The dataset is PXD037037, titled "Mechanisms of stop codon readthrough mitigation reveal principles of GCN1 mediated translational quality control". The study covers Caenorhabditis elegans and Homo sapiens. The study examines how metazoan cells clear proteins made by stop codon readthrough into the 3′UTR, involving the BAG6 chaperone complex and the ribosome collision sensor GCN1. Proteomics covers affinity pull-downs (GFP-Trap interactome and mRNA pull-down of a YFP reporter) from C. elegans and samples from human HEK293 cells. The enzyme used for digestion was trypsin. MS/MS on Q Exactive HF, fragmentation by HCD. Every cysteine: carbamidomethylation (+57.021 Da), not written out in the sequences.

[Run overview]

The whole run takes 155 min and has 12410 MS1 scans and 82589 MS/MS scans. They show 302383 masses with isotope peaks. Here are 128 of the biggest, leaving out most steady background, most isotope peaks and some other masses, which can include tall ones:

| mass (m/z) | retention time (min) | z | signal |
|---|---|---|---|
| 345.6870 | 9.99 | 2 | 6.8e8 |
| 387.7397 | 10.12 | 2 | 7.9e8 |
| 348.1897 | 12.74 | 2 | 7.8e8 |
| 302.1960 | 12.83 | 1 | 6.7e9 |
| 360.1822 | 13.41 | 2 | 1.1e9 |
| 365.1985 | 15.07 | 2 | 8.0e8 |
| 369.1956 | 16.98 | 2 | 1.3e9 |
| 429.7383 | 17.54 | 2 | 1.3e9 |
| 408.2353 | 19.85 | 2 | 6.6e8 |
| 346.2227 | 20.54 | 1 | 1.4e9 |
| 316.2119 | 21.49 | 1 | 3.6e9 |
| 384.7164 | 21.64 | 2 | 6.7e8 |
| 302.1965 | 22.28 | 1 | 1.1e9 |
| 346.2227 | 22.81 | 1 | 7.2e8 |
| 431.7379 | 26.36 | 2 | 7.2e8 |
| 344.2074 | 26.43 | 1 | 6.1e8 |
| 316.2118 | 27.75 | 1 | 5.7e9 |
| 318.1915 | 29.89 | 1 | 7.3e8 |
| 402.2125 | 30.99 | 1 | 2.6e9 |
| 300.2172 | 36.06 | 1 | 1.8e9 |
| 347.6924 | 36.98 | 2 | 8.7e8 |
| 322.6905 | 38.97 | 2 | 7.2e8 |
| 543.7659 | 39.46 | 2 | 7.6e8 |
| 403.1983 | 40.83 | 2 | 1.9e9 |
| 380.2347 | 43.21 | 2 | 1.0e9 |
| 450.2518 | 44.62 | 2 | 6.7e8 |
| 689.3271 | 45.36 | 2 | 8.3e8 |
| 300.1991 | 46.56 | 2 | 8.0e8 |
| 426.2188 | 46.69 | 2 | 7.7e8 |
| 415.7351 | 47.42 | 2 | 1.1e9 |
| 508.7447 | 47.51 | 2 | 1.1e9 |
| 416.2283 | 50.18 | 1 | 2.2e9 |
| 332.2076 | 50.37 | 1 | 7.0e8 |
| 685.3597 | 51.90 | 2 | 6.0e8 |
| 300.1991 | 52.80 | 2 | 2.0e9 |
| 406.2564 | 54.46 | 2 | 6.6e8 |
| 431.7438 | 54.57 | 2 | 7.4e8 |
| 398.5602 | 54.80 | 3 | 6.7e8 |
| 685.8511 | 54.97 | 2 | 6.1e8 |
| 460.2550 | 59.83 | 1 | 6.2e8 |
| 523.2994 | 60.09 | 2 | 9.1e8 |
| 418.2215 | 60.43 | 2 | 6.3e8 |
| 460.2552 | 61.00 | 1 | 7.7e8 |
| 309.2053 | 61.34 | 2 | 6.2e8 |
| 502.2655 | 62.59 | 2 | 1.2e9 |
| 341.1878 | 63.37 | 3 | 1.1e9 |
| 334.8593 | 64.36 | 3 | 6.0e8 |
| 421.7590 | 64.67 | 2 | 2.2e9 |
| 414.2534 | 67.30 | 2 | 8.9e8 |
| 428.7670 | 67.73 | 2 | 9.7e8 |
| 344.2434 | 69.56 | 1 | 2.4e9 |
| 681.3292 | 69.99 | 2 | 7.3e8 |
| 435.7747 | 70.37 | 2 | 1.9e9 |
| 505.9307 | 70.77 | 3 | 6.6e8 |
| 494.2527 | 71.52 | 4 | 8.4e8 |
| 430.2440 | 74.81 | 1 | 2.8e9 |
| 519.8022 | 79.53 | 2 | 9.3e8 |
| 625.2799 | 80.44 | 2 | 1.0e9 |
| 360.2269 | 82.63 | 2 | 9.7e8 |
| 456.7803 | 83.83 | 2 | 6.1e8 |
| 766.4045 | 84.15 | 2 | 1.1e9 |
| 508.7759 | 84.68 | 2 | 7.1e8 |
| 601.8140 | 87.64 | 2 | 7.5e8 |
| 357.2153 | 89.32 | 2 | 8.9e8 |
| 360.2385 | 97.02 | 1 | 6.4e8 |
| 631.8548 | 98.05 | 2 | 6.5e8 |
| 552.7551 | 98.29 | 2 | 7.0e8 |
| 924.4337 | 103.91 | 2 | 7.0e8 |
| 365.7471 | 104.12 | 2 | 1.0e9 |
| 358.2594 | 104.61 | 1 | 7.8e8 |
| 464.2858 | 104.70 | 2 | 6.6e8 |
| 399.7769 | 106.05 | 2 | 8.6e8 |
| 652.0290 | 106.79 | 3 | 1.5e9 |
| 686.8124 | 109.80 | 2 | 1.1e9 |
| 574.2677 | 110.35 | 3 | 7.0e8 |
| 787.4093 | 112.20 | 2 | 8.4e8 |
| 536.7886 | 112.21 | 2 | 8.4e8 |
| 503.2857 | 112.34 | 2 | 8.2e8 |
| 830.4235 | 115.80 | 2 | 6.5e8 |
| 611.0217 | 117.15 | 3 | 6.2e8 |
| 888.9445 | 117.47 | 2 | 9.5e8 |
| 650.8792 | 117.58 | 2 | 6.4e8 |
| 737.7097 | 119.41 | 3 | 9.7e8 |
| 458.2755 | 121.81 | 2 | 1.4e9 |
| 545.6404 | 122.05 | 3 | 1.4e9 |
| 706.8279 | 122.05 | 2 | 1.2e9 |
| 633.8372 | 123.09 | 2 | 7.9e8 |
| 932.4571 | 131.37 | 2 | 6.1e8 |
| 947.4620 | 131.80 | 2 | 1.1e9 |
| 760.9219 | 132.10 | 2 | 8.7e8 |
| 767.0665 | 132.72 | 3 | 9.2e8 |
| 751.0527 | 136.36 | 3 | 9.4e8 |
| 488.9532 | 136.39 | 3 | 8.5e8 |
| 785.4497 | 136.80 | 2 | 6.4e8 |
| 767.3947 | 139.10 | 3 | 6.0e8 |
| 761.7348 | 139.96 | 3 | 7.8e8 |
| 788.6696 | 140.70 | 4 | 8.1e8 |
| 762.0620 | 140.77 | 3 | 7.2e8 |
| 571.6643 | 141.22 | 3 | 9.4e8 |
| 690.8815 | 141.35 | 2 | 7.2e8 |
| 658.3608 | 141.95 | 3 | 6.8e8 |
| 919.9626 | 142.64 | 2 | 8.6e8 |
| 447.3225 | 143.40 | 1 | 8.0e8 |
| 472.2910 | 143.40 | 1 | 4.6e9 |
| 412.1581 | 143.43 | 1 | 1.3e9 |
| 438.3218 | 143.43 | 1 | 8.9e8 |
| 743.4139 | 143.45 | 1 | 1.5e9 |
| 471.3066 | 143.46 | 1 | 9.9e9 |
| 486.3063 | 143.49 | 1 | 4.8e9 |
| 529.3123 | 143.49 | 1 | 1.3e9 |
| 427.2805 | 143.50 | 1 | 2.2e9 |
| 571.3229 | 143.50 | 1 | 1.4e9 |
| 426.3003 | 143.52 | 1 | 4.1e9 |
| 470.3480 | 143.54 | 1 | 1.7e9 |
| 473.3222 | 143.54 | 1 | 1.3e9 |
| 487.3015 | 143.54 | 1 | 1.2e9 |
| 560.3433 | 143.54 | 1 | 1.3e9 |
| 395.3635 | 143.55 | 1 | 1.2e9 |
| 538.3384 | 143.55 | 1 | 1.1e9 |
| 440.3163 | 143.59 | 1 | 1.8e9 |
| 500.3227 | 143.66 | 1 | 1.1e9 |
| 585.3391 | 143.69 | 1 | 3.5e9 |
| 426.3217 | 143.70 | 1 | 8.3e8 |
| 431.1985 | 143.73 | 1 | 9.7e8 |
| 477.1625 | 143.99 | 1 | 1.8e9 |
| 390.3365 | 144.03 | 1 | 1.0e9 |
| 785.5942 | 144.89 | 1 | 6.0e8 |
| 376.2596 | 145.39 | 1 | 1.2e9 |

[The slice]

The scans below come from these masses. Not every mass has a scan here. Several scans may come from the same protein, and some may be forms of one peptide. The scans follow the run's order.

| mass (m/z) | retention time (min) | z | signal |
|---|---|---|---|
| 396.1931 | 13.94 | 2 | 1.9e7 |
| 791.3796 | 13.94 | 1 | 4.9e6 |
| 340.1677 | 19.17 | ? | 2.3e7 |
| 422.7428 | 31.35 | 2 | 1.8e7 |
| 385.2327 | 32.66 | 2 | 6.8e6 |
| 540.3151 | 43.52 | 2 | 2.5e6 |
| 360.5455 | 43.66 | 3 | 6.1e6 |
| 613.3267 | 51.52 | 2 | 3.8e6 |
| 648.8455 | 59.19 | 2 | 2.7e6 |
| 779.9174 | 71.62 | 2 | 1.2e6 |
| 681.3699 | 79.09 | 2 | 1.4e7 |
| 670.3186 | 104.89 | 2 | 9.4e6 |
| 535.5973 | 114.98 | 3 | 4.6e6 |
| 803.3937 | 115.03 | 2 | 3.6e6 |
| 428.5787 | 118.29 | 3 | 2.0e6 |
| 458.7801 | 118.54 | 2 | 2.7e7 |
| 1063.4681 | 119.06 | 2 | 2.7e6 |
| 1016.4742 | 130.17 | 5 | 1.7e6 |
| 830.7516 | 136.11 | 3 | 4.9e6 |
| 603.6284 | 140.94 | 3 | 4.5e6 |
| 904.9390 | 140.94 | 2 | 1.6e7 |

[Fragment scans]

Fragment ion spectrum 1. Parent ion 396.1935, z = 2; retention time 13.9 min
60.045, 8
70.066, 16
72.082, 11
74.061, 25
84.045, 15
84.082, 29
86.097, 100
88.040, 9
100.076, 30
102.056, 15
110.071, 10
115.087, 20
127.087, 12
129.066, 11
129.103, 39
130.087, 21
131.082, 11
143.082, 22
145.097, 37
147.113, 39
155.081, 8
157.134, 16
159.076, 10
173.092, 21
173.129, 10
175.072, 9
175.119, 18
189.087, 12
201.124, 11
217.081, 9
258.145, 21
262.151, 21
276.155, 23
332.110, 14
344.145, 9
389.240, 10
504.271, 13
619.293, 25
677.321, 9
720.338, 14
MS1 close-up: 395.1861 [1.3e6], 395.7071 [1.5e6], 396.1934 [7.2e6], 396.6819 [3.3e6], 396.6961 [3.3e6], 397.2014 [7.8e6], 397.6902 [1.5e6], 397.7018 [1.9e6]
Shortlist:
  ATDDLEK, very strong, 98%
From: Guanosine-3',5'-bis(diphosphate) 3'-pyrophosphohydrolase MESH1 (CELE_ZK909.3, O18307)
Ions assigned: 74.061 [immonium T], 84.045 [immonium E-18], 84.082 [immonium K-17], 86.097 [immonium L/I], 88.040 [immonium D], 102.056 [immonium E], 129.103 [y1-18], 130.087 [y1-17], 145.097 [a2], 147.113 [y1], 155.081 [b2-18], 173.092 [b2], 189.087 [int. TD-28], 217.081 [int. TD], 258.145 [y2-18], 276.155 [y2], 332.110 [int. TDD], 344.145 [int. DDL], 389.240 [y3], 504.271 [y4], 619.293 [y5], 720.338 [y6]

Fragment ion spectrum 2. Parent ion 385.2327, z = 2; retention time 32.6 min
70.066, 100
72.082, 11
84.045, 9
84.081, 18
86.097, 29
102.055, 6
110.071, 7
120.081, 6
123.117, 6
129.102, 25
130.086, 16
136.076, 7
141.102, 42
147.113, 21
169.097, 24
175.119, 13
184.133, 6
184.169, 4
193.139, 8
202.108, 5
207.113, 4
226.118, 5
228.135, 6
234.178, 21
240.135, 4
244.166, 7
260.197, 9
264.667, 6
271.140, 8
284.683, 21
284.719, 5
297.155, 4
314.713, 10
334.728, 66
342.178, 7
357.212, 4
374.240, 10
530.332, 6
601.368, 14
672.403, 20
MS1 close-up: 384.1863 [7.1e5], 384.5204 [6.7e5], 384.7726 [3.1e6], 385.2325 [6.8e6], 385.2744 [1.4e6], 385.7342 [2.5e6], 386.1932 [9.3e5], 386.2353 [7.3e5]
Shortlist:
  PAAGVNLK, very strong, 99%
From: Transthyretin-like family protein (ttr-36, Q45EK1)
Ions assigned: 70.066 [immonium P], 72.082 [immonium V], 84.081 [immonium K-17], 86.097 [immonium L/I], 129.102 [y1-18], 130.086 [y1-17], 141.102 [a2], 147.113 [y1], 169.097 [b2], 228.135 [int. NL], 240.135 [b3], 260.197 [y2], 271.140 [int. GVN], 297.155 [b4], 342.178 [int. AGVN], 357.212 [y3-17], 374.240 [y3], 530.332 [y5], 601.368 [y6], 672.403 [y7]

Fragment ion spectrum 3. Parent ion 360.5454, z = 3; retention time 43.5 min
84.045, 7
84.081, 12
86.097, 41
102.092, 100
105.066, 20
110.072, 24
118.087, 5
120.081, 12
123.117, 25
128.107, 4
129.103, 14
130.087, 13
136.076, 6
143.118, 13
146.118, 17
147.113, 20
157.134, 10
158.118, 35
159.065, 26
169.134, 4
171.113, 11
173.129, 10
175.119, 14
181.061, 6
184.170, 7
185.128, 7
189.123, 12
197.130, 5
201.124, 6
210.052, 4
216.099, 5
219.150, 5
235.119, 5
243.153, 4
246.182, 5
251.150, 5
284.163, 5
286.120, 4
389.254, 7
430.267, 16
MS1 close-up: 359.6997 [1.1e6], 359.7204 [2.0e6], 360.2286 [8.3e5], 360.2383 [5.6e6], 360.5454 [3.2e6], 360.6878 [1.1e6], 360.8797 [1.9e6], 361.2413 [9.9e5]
Shortlist:
  SQALLHPSVK, very strong, 99%
From: Probable ADP-dependent glucokinase (C50D2.7, Q86S40)
Ions assigned: 84.045 [immonium Q-17], 84.081 [immonium K-17], 86.097 [immonium L/I], 110.072 [immonium H], 129.103 [y1-18], 130.087 [y1-17], 147.113 [y1], 216.099 [b2], 246.182 [y2], 284.163 [y5(2+)], 430.267 [y4]

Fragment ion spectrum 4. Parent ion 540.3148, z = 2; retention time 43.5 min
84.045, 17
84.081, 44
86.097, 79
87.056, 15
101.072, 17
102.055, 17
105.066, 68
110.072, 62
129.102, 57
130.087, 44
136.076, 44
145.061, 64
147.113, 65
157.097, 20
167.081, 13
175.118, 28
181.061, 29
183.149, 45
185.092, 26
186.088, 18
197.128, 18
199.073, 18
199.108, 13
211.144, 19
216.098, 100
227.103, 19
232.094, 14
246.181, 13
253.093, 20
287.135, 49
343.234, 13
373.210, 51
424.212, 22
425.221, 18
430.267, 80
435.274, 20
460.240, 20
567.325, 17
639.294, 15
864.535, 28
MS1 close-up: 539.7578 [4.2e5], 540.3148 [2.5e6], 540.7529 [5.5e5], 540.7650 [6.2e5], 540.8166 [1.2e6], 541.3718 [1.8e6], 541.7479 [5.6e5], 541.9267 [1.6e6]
Same neutral mass as scan 3, in a different charge state and at about the same time. Shared peaks include scan 3's b2, y1, y2 and y4.
Shortlist:
  SQALLHPSVK, very strong, 99%
From: Probable ADP-dependent glucokinase (C50D2.7, Q86S40)
Ions assigned: 84.045 [immonium Q-17], 84.081 [immonium K-17], 86.097 [immonium L/I], 101.072 [immonium Q], 110.072 [immonium H], 129.102 [y1-18], 130.087 [y1-17], 147.113 [y1], 157.097 [int. PS-28], 167.081 [int. PS-18], 185.092 [int. PS], 199.073 [b2-17], 216.098 [b2], 246.181 [y2], 287.135 [b3], 430.267 [y4], 435.274 [int. ALLH], 567.325 [y5], 864.535 [y8]

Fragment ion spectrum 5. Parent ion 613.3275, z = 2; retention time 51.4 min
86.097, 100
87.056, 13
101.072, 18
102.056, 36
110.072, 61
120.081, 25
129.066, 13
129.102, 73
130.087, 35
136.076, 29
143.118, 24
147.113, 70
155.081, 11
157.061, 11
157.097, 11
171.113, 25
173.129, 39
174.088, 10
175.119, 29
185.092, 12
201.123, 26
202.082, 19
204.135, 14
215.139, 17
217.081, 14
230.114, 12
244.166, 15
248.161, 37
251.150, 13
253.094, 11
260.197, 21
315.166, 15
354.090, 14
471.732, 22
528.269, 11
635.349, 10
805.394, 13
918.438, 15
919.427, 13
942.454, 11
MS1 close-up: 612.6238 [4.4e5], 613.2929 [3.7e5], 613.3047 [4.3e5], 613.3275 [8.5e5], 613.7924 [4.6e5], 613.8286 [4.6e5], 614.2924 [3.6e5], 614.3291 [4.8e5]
Shortlist:
  AVLHDVVEDTK, very strong, 99%
From: Guanosine-3',5'-bis(diphosphate) 3'-pyrophosphohydrolase MESH1 (CELE_ZK909.3, O18307)
Ions assigned: 86.097 [immonium L/I], 102.056 [immonium E], 110.072 [immonium H], 129.102 [y1-18], 130.087 [y1-17], 143.118 [a2], 147.113 [y1], 171.113 [b2], 217.081 [int. DT], 248.161 [y2], 251.150 [int. LH], 253.094 [int. HD], 471.732 [y8(2+)], 528.269 [y9(2+)], 635.349 [b6], 805.394 [y7], 942.454 [y8]

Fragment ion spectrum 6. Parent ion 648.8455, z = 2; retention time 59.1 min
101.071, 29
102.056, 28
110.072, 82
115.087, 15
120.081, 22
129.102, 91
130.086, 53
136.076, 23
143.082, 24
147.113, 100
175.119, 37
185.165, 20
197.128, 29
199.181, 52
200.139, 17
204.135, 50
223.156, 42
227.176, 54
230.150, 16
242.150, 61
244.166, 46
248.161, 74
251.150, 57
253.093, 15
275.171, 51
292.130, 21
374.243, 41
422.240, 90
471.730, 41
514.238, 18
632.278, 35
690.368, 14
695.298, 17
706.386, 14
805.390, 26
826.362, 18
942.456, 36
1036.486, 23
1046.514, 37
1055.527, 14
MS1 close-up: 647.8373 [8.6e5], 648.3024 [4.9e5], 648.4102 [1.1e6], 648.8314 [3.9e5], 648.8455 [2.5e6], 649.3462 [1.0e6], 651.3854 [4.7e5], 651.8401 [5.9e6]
Compared with scan 5, this peptide measures about 71.04 Da heavier. Recurring here: that scan's y1, y2, y7, y8 and y8(2+). Moved by the same mass: scan 5's b2 to 242.150 (b3 here), b6 to 706.386 (b7 here).
Shortlist:
  AAVLHDVVEDTK, very strong, 99%
From: Guanosine-3',5'-bis(diphosphate) 3'-pyrophosphohydrolase MESH1 (CELE_ZK909.3, O18307)
Ions assigned: 102.056 [immonium E], 110.072 [immonium H], 115.087 [a2], 129.102 [y1-18], 130.086 [y1-17], 143.082 [b2], 147.113 [y1], 230.150 [y2-18], 242.150 [b3], 248.161 [y2], 471.730 [y8(2+)], 690.368 [y6], 706.386 [b7], 805.390 [y7], 942.456 [y8]

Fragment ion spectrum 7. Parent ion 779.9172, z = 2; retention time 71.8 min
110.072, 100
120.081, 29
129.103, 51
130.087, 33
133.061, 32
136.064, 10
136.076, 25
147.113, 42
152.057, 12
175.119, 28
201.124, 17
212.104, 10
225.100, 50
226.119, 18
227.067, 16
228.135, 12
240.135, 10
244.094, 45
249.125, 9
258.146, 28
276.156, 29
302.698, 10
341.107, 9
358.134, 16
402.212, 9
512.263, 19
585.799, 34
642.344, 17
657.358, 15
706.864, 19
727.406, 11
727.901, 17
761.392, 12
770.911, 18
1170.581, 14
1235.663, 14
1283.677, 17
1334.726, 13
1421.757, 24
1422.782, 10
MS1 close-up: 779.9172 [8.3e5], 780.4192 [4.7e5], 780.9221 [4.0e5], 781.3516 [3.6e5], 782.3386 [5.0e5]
Shortlist:
  HSVSVDREIFIEK, very strong, 99%
From: Probable glutamine--tRNA ligase (qars-1, O62431)
Ions assigned: 110.072 [immonium H], 120.081 [immonium F], 129.103 [y1-18], 130.087 [y1-17], 147.113 [y1], 225.100 [b2], 258.146 [y2-18], 276.156 [y2], 512.263 [b9(2+)], 585.799 [b10(2+)], 642.344 [b11(2+)], 706.864 [b12(2+)], 770.911 [precursor-18(2+)], 1170.581 [b10], 1235.663 [y10], 1283.677 [b11], 1334.726 [y11], 1421.757 [y12]

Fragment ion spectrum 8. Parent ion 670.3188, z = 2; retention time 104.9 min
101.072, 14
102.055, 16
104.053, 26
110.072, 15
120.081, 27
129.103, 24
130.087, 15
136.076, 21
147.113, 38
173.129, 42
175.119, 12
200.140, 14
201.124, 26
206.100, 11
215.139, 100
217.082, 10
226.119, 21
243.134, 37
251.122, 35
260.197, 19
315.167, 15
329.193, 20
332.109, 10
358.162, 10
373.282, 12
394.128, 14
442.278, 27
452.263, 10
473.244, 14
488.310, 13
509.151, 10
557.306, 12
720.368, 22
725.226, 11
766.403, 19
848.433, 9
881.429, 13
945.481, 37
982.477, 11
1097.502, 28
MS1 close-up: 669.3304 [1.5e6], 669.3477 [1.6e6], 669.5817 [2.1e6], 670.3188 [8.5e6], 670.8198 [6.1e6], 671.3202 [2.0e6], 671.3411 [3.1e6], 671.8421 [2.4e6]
Shortlist:
  LEDTDYDDLLK, very strong, 99%
From: Guanosine-3',5'-bis(diphosphate) 3'-pyrophosphohydrolase MESH1 (CELE_ZK909.3, O18307)
Ions assigned: 102.055 [immonium E], 129.103 [y1-18], 130.087 [y1-17], 136.076 [immonium Y], 147.113 [y1], 215.139 [a2], 243.134 [b2], 260.197 [y2], 332.109 [int. DTD], 358.162 [b3], 373.282 [y3], 394.128 [int. DYD], 488.310 [y4], 509.151 [int. DYDD], 766.403 [y6], 881.429 [y7], 982.477 [y8], 1097.502 [y9]

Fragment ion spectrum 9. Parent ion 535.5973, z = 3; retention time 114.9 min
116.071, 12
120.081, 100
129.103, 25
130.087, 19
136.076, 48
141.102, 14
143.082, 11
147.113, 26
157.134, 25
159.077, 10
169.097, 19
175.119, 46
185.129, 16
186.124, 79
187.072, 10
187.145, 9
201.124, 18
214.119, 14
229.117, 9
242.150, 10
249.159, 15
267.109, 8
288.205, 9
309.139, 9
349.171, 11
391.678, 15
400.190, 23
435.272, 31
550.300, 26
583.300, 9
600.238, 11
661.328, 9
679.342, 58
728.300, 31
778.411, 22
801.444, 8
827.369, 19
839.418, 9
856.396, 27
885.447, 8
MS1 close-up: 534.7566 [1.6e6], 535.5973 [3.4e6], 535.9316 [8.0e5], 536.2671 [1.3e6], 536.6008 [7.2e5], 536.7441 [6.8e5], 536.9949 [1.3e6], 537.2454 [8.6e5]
Shortlist:
  FGEHEQVVEDFLR, very strong, 99%
From: NUP160 middle TPR domain-containing protein (npp-6, Q8T8M4)
Ions assigned: 120.081 [immonium F], 159.077 [int. GE-28], 175.119 [y1], 187.072 [int. GE], 201.124 [int. VE-28], 229.117 [int. VE], 267.109 [int. EH], 288.205 [y2], 435.272 [y3], 550.300 [y4], 600.238 [b5], 661.328 [y5-18], 679.342 [y5], 728.300 [b6], 778.411 [y6], 827.369 [b7]

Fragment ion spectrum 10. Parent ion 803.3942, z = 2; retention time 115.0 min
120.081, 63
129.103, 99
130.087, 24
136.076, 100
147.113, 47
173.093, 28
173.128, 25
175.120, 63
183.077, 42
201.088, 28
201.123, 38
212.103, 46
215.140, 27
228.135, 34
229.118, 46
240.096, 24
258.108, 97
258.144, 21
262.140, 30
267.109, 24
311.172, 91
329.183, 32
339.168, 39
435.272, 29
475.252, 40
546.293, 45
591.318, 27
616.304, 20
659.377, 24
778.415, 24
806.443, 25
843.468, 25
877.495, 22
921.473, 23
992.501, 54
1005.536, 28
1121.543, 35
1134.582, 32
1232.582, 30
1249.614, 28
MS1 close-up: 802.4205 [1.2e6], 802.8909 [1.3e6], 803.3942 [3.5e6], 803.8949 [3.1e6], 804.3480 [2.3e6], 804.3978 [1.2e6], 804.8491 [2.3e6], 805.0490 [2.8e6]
Shortlist:
  FGEHEQVVEDFLR at M+1, very strong, 99%
From: NUP160 middle TPR domain-containing protein (npp-6, Q8T8M4)
Ions assigned: 120.081 [immonium F], 175.120 [y1], 435.272 [y3], 778.415 [y6], 877.495 [y7], 1005.536 [y8], 1134.582 [y9]

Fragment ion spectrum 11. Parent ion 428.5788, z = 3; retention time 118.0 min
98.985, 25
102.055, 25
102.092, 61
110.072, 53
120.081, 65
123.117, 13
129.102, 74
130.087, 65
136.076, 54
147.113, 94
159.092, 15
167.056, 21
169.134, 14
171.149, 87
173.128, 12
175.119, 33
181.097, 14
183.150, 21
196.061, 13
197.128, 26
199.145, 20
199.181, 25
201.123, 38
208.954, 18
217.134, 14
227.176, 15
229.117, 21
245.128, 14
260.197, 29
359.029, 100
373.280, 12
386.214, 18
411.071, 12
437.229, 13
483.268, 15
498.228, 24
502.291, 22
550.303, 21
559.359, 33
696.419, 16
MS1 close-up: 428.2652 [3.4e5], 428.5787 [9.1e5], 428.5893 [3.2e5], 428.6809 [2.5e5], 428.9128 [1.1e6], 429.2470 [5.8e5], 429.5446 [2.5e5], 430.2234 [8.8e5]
Shortlist:
  VVEM[Oxidation]LHWLLK, very strong, 99%
From: Probable ADP-dependent glucokinase (C50D2.7, Q86S40)
Ions assigned: 102.055 [immonium E], 110.072 [immonium H], 129.102 [y1-18], 130.087 [y1-17], 147.113 [y1], 159.092 [immonium W], 171.149 [a2], 199.145 [b2], 260.197 [y2], 373.280 [y3], 437.229 [int. LHW], 559.359 [y4], 696.419 [y5]

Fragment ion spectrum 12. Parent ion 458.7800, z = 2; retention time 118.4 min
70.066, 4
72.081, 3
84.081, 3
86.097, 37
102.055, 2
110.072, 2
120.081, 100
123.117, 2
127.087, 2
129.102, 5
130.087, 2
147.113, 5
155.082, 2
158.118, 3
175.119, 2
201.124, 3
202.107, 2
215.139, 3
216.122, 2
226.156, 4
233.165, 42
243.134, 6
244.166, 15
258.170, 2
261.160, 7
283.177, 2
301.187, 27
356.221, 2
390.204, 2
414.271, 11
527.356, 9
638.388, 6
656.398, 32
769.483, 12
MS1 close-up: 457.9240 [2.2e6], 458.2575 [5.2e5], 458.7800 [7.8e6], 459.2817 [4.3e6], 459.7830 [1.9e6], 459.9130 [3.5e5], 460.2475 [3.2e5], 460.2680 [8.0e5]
Shortlist:
  FLELLGPK, very strong, 99%
From: Probable glutamine--tRNA ligase (qars-1, O62431)
Ions assigned: 70.066 [immonium P], 84.081 [immonium K-17], 86.097 [immonium L/I], 102.055 [immonium E], 120.081 [immonium F], 127.087 [int. GP-28], 129.102 [y1-18], 130.087 [y1-17], 147.113 [y1], 155.082 [int. GP], 215.139 [int. LE-28], 226.156 [y2-18], 233.165 [a2], 243.134 [int. LE], 244.166 [y2], 261.160 [b2], 283.177 [y3-18], 301.187 [y3], 356.221 [int. LEL], 390.204 [b3], 414.271 [y4], 527.356 [y5], 638.388 [y6-18], 656.398 [y6], 769.483 [y7]

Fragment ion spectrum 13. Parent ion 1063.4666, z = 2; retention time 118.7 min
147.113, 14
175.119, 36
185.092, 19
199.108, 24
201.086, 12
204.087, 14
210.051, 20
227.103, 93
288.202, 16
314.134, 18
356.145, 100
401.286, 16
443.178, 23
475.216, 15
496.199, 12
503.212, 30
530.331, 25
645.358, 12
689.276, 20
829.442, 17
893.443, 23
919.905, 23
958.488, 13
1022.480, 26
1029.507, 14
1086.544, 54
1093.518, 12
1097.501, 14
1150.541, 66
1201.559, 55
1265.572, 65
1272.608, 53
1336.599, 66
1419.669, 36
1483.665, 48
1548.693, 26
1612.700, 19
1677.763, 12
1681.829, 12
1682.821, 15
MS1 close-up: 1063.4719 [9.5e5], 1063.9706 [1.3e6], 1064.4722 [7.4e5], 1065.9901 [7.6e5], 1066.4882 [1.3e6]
Shortlist:
  EASPEEFADGAETM[Oxidation]DELLR, very strong, 99%
From: Probable glutamine--tRNA ligase (qars-1, O62431)
Ions assigned: 175.119 [y1], 185.092 [int. SP], 199.108 [int. PE-28], 201.086 [b2], 227.103 [int. PE], 288.202 [y2], 314.134 [int. SPE], 356.145 [int. PEE], 401.286 [y3], 443.178 [int. SPEE], 496.199 [b5-18], 503.212 [int. PEEF], 530.331 [y4], 645.358 [y5], 689.276 [int. PEEFAD], 829.442 [y7-64], 893.443 [y7], 919.905 [y16(2+)], 958.488 [y8-64], 1022.480 [y8], 1086.544 [y10-64], 1093.518 [y9], 1150.541 [y10], 1265.572 [y11], 1272.608 [y12-64], 1336.599 [y12], 1419.669 [y13-64], 1483.665 [y13], 1612.700 [y14], 1677.763 [y15-64]

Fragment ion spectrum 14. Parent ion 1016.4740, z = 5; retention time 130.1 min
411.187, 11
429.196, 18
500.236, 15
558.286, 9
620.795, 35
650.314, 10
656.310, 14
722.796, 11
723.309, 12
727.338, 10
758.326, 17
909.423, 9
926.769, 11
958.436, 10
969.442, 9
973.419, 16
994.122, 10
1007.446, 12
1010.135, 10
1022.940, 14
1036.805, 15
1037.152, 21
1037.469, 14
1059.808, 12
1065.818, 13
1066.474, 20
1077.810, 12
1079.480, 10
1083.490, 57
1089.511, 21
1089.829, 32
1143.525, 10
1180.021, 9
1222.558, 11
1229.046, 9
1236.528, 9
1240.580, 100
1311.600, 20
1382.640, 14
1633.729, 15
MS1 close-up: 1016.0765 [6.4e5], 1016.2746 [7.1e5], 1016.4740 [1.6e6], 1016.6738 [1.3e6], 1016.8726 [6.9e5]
Shortlist: unassigned

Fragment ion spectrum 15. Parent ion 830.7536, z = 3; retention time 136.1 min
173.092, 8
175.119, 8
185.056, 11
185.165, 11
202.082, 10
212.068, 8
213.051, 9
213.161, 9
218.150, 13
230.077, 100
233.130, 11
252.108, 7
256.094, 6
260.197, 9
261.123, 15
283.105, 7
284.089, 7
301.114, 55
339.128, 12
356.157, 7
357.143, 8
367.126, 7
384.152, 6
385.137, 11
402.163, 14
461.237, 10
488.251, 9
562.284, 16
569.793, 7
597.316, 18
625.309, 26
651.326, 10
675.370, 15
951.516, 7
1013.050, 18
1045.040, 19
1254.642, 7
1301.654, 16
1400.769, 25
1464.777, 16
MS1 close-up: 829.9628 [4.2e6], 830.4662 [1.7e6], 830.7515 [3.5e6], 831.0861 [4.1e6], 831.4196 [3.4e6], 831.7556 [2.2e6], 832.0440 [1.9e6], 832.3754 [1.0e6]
Shortlist:
  DNATPYINHPIGVM[Oxidation]YILTNEAK, strong, 90%
From: Guanosine-3',5'-bis(diphosphate) 3'-pyrophosphohydrolase MESH1 (CELE_ZK909.3, O18307)
Ions assigned: 173.092 [int. AT], 202.082 [a2], 212.068 [b2-18], 213.051 [b2-17], 218.150 [y2], 230.077 [b2], 233.130 [int. PY-28], 252.108 [int. NH], 261.123 [int. PY], 283.105 [b3-18], 284.089 [b3-17], 301.114 [b3], 384.152 [b4-18], 385.137 [b4-17], 402.163 [b4], 461.237 [y4], 488.251 [int. PYIN], 562.284 [y5], 625.309 [int. PYINH], 675.370 [y6], 951.516 [y8], 1013.050 [y18-64(2+)], 1045.040 [y18(2+)], 1254.642 [y11], 1464.777 [y13]

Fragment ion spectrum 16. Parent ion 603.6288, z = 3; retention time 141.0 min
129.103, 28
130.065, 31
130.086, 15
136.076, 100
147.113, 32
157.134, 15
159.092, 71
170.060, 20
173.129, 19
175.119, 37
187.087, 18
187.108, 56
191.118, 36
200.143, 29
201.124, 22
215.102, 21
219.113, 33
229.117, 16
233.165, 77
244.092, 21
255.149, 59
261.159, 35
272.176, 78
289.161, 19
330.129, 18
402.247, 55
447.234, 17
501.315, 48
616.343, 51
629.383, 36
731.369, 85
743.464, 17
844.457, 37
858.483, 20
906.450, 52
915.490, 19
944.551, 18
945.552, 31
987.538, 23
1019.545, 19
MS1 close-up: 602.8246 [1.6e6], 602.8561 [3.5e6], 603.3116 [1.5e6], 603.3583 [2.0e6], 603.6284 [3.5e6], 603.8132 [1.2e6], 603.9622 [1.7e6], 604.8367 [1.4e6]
Shortlist:
  GTNESLEYALDDVINR, very strong, 99%
From: Guanosine-3',5'-bis(diphosphate) 3'-pyrophosphohydrolase MESH1 (CELE_ZK909.3, O18307)
Ions assigned: 136.076 [immonium Y], 175.119 [y1], 289.161 [y2], 330.129 [int. DDV], 402.247 [y3], 501.315 [y4], 616.343 [y5], 731.369 [y6], 844.457 [y7], 915.490 [y8]

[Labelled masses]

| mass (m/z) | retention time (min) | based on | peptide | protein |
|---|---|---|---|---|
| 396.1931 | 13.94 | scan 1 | ATDDLEK | Guanosine-3',5'-bis(diphosphate) 3'-pyrophosphohydrolase MESH1 (O18307) |
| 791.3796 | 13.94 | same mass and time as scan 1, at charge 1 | ATDDLEK | Guanosine-3',5'-bis(diphosphate) 3'-pyrophosphohydrolase MESH1 (O18307) |
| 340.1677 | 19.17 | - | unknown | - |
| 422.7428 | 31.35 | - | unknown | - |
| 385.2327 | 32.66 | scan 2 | PAAGVNLK | ttr-36 |
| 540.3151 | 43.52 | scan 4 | SQALLHPSVK | C50D2.7 |
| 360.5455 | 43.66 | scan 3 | SQALLHPSVK | C50D2.7 |
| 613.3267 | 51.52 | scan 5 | AVLHDVVEDTK | Guanosine-3',5'-bis(diphosphate) 3'-pyrophosphohydrolase MESH1 (O18307) |
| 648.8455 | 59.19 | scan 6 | AAVLHDVVEDTK | Guanosine-3',5'-bis(diphosphate) 3'-pyrophosphohydrolase MESH1 (O18307) |
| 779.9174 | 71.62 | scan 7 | HSVSVDREIFIEK | qars-1 |
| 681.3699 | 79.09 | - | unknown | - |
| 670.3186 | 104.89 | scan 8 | LEDTDYDDLLK | Guanosine-3',5'-bis(diphosphate) 3'-pyrophosphohydrolase MESH1 (O18307) |
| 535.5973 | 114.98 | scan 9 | FGEHEQVVEDFLR | npp-6 |
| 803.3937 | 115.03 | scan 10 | FGEHEQVVEDFLR at M+1 | npp-6 |
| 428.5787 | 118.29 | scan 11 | VVEM[Oxidation]LHWLLK | C50D2.7 |
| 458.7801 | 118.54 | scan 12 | FLELLGPK | qars-1 |
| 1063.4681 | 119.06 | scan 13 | EASPEEFADGAETM[Oxidation]DELLR | qars-1 |
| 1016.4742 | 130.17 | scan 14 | unknown | - |
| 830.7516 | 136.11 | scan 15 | DNATPYINHPIGVM[Oxidation]YILTNEAK | Guanosine-3',5'-bis(diphosphate) 3'-pyrophosphohydrolase MESH1 (O18307) |
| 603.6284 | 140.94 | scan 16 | GTNESLEYALDDVINR | Guanosine-3',5'-bis(diphosphate) 3'-pyrophosphohydrolase MESH1 (O18307) |
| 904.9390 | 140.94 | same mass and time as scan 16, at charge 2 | GTNESLEYALDDVINR | Guanosine-3',5'-bis(diphosphate) 3'-pyrophosphohydrolase MESH1 (O18307) |

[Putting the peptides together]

- Scans 1, 5, 6, 8, 15 and 16: 6 peptides of Guanosine-3',5'-bis(diphosphate) 3'-pyrophosphohydrolase MESH1 (CELE_ZK909.3, O18307). These scans cover residues 23-29, 33-43, 79-100, 109-120 and 211-226 of its 229 residues.
- Scans 3, 4 and 11: 2 peptides of Probable ADP-dependent glucokinase (C50D2.7, Q86S40). These scans cover residues 178-187 and 348-357 of its 502 residues.
- Scans 7, 12 and 13: 3 peptides of Probable glutamine--tRNA ligase (qars-1, O62431). These scans cover residues 170-177, 214-232 and 612-624 of its 786 residues.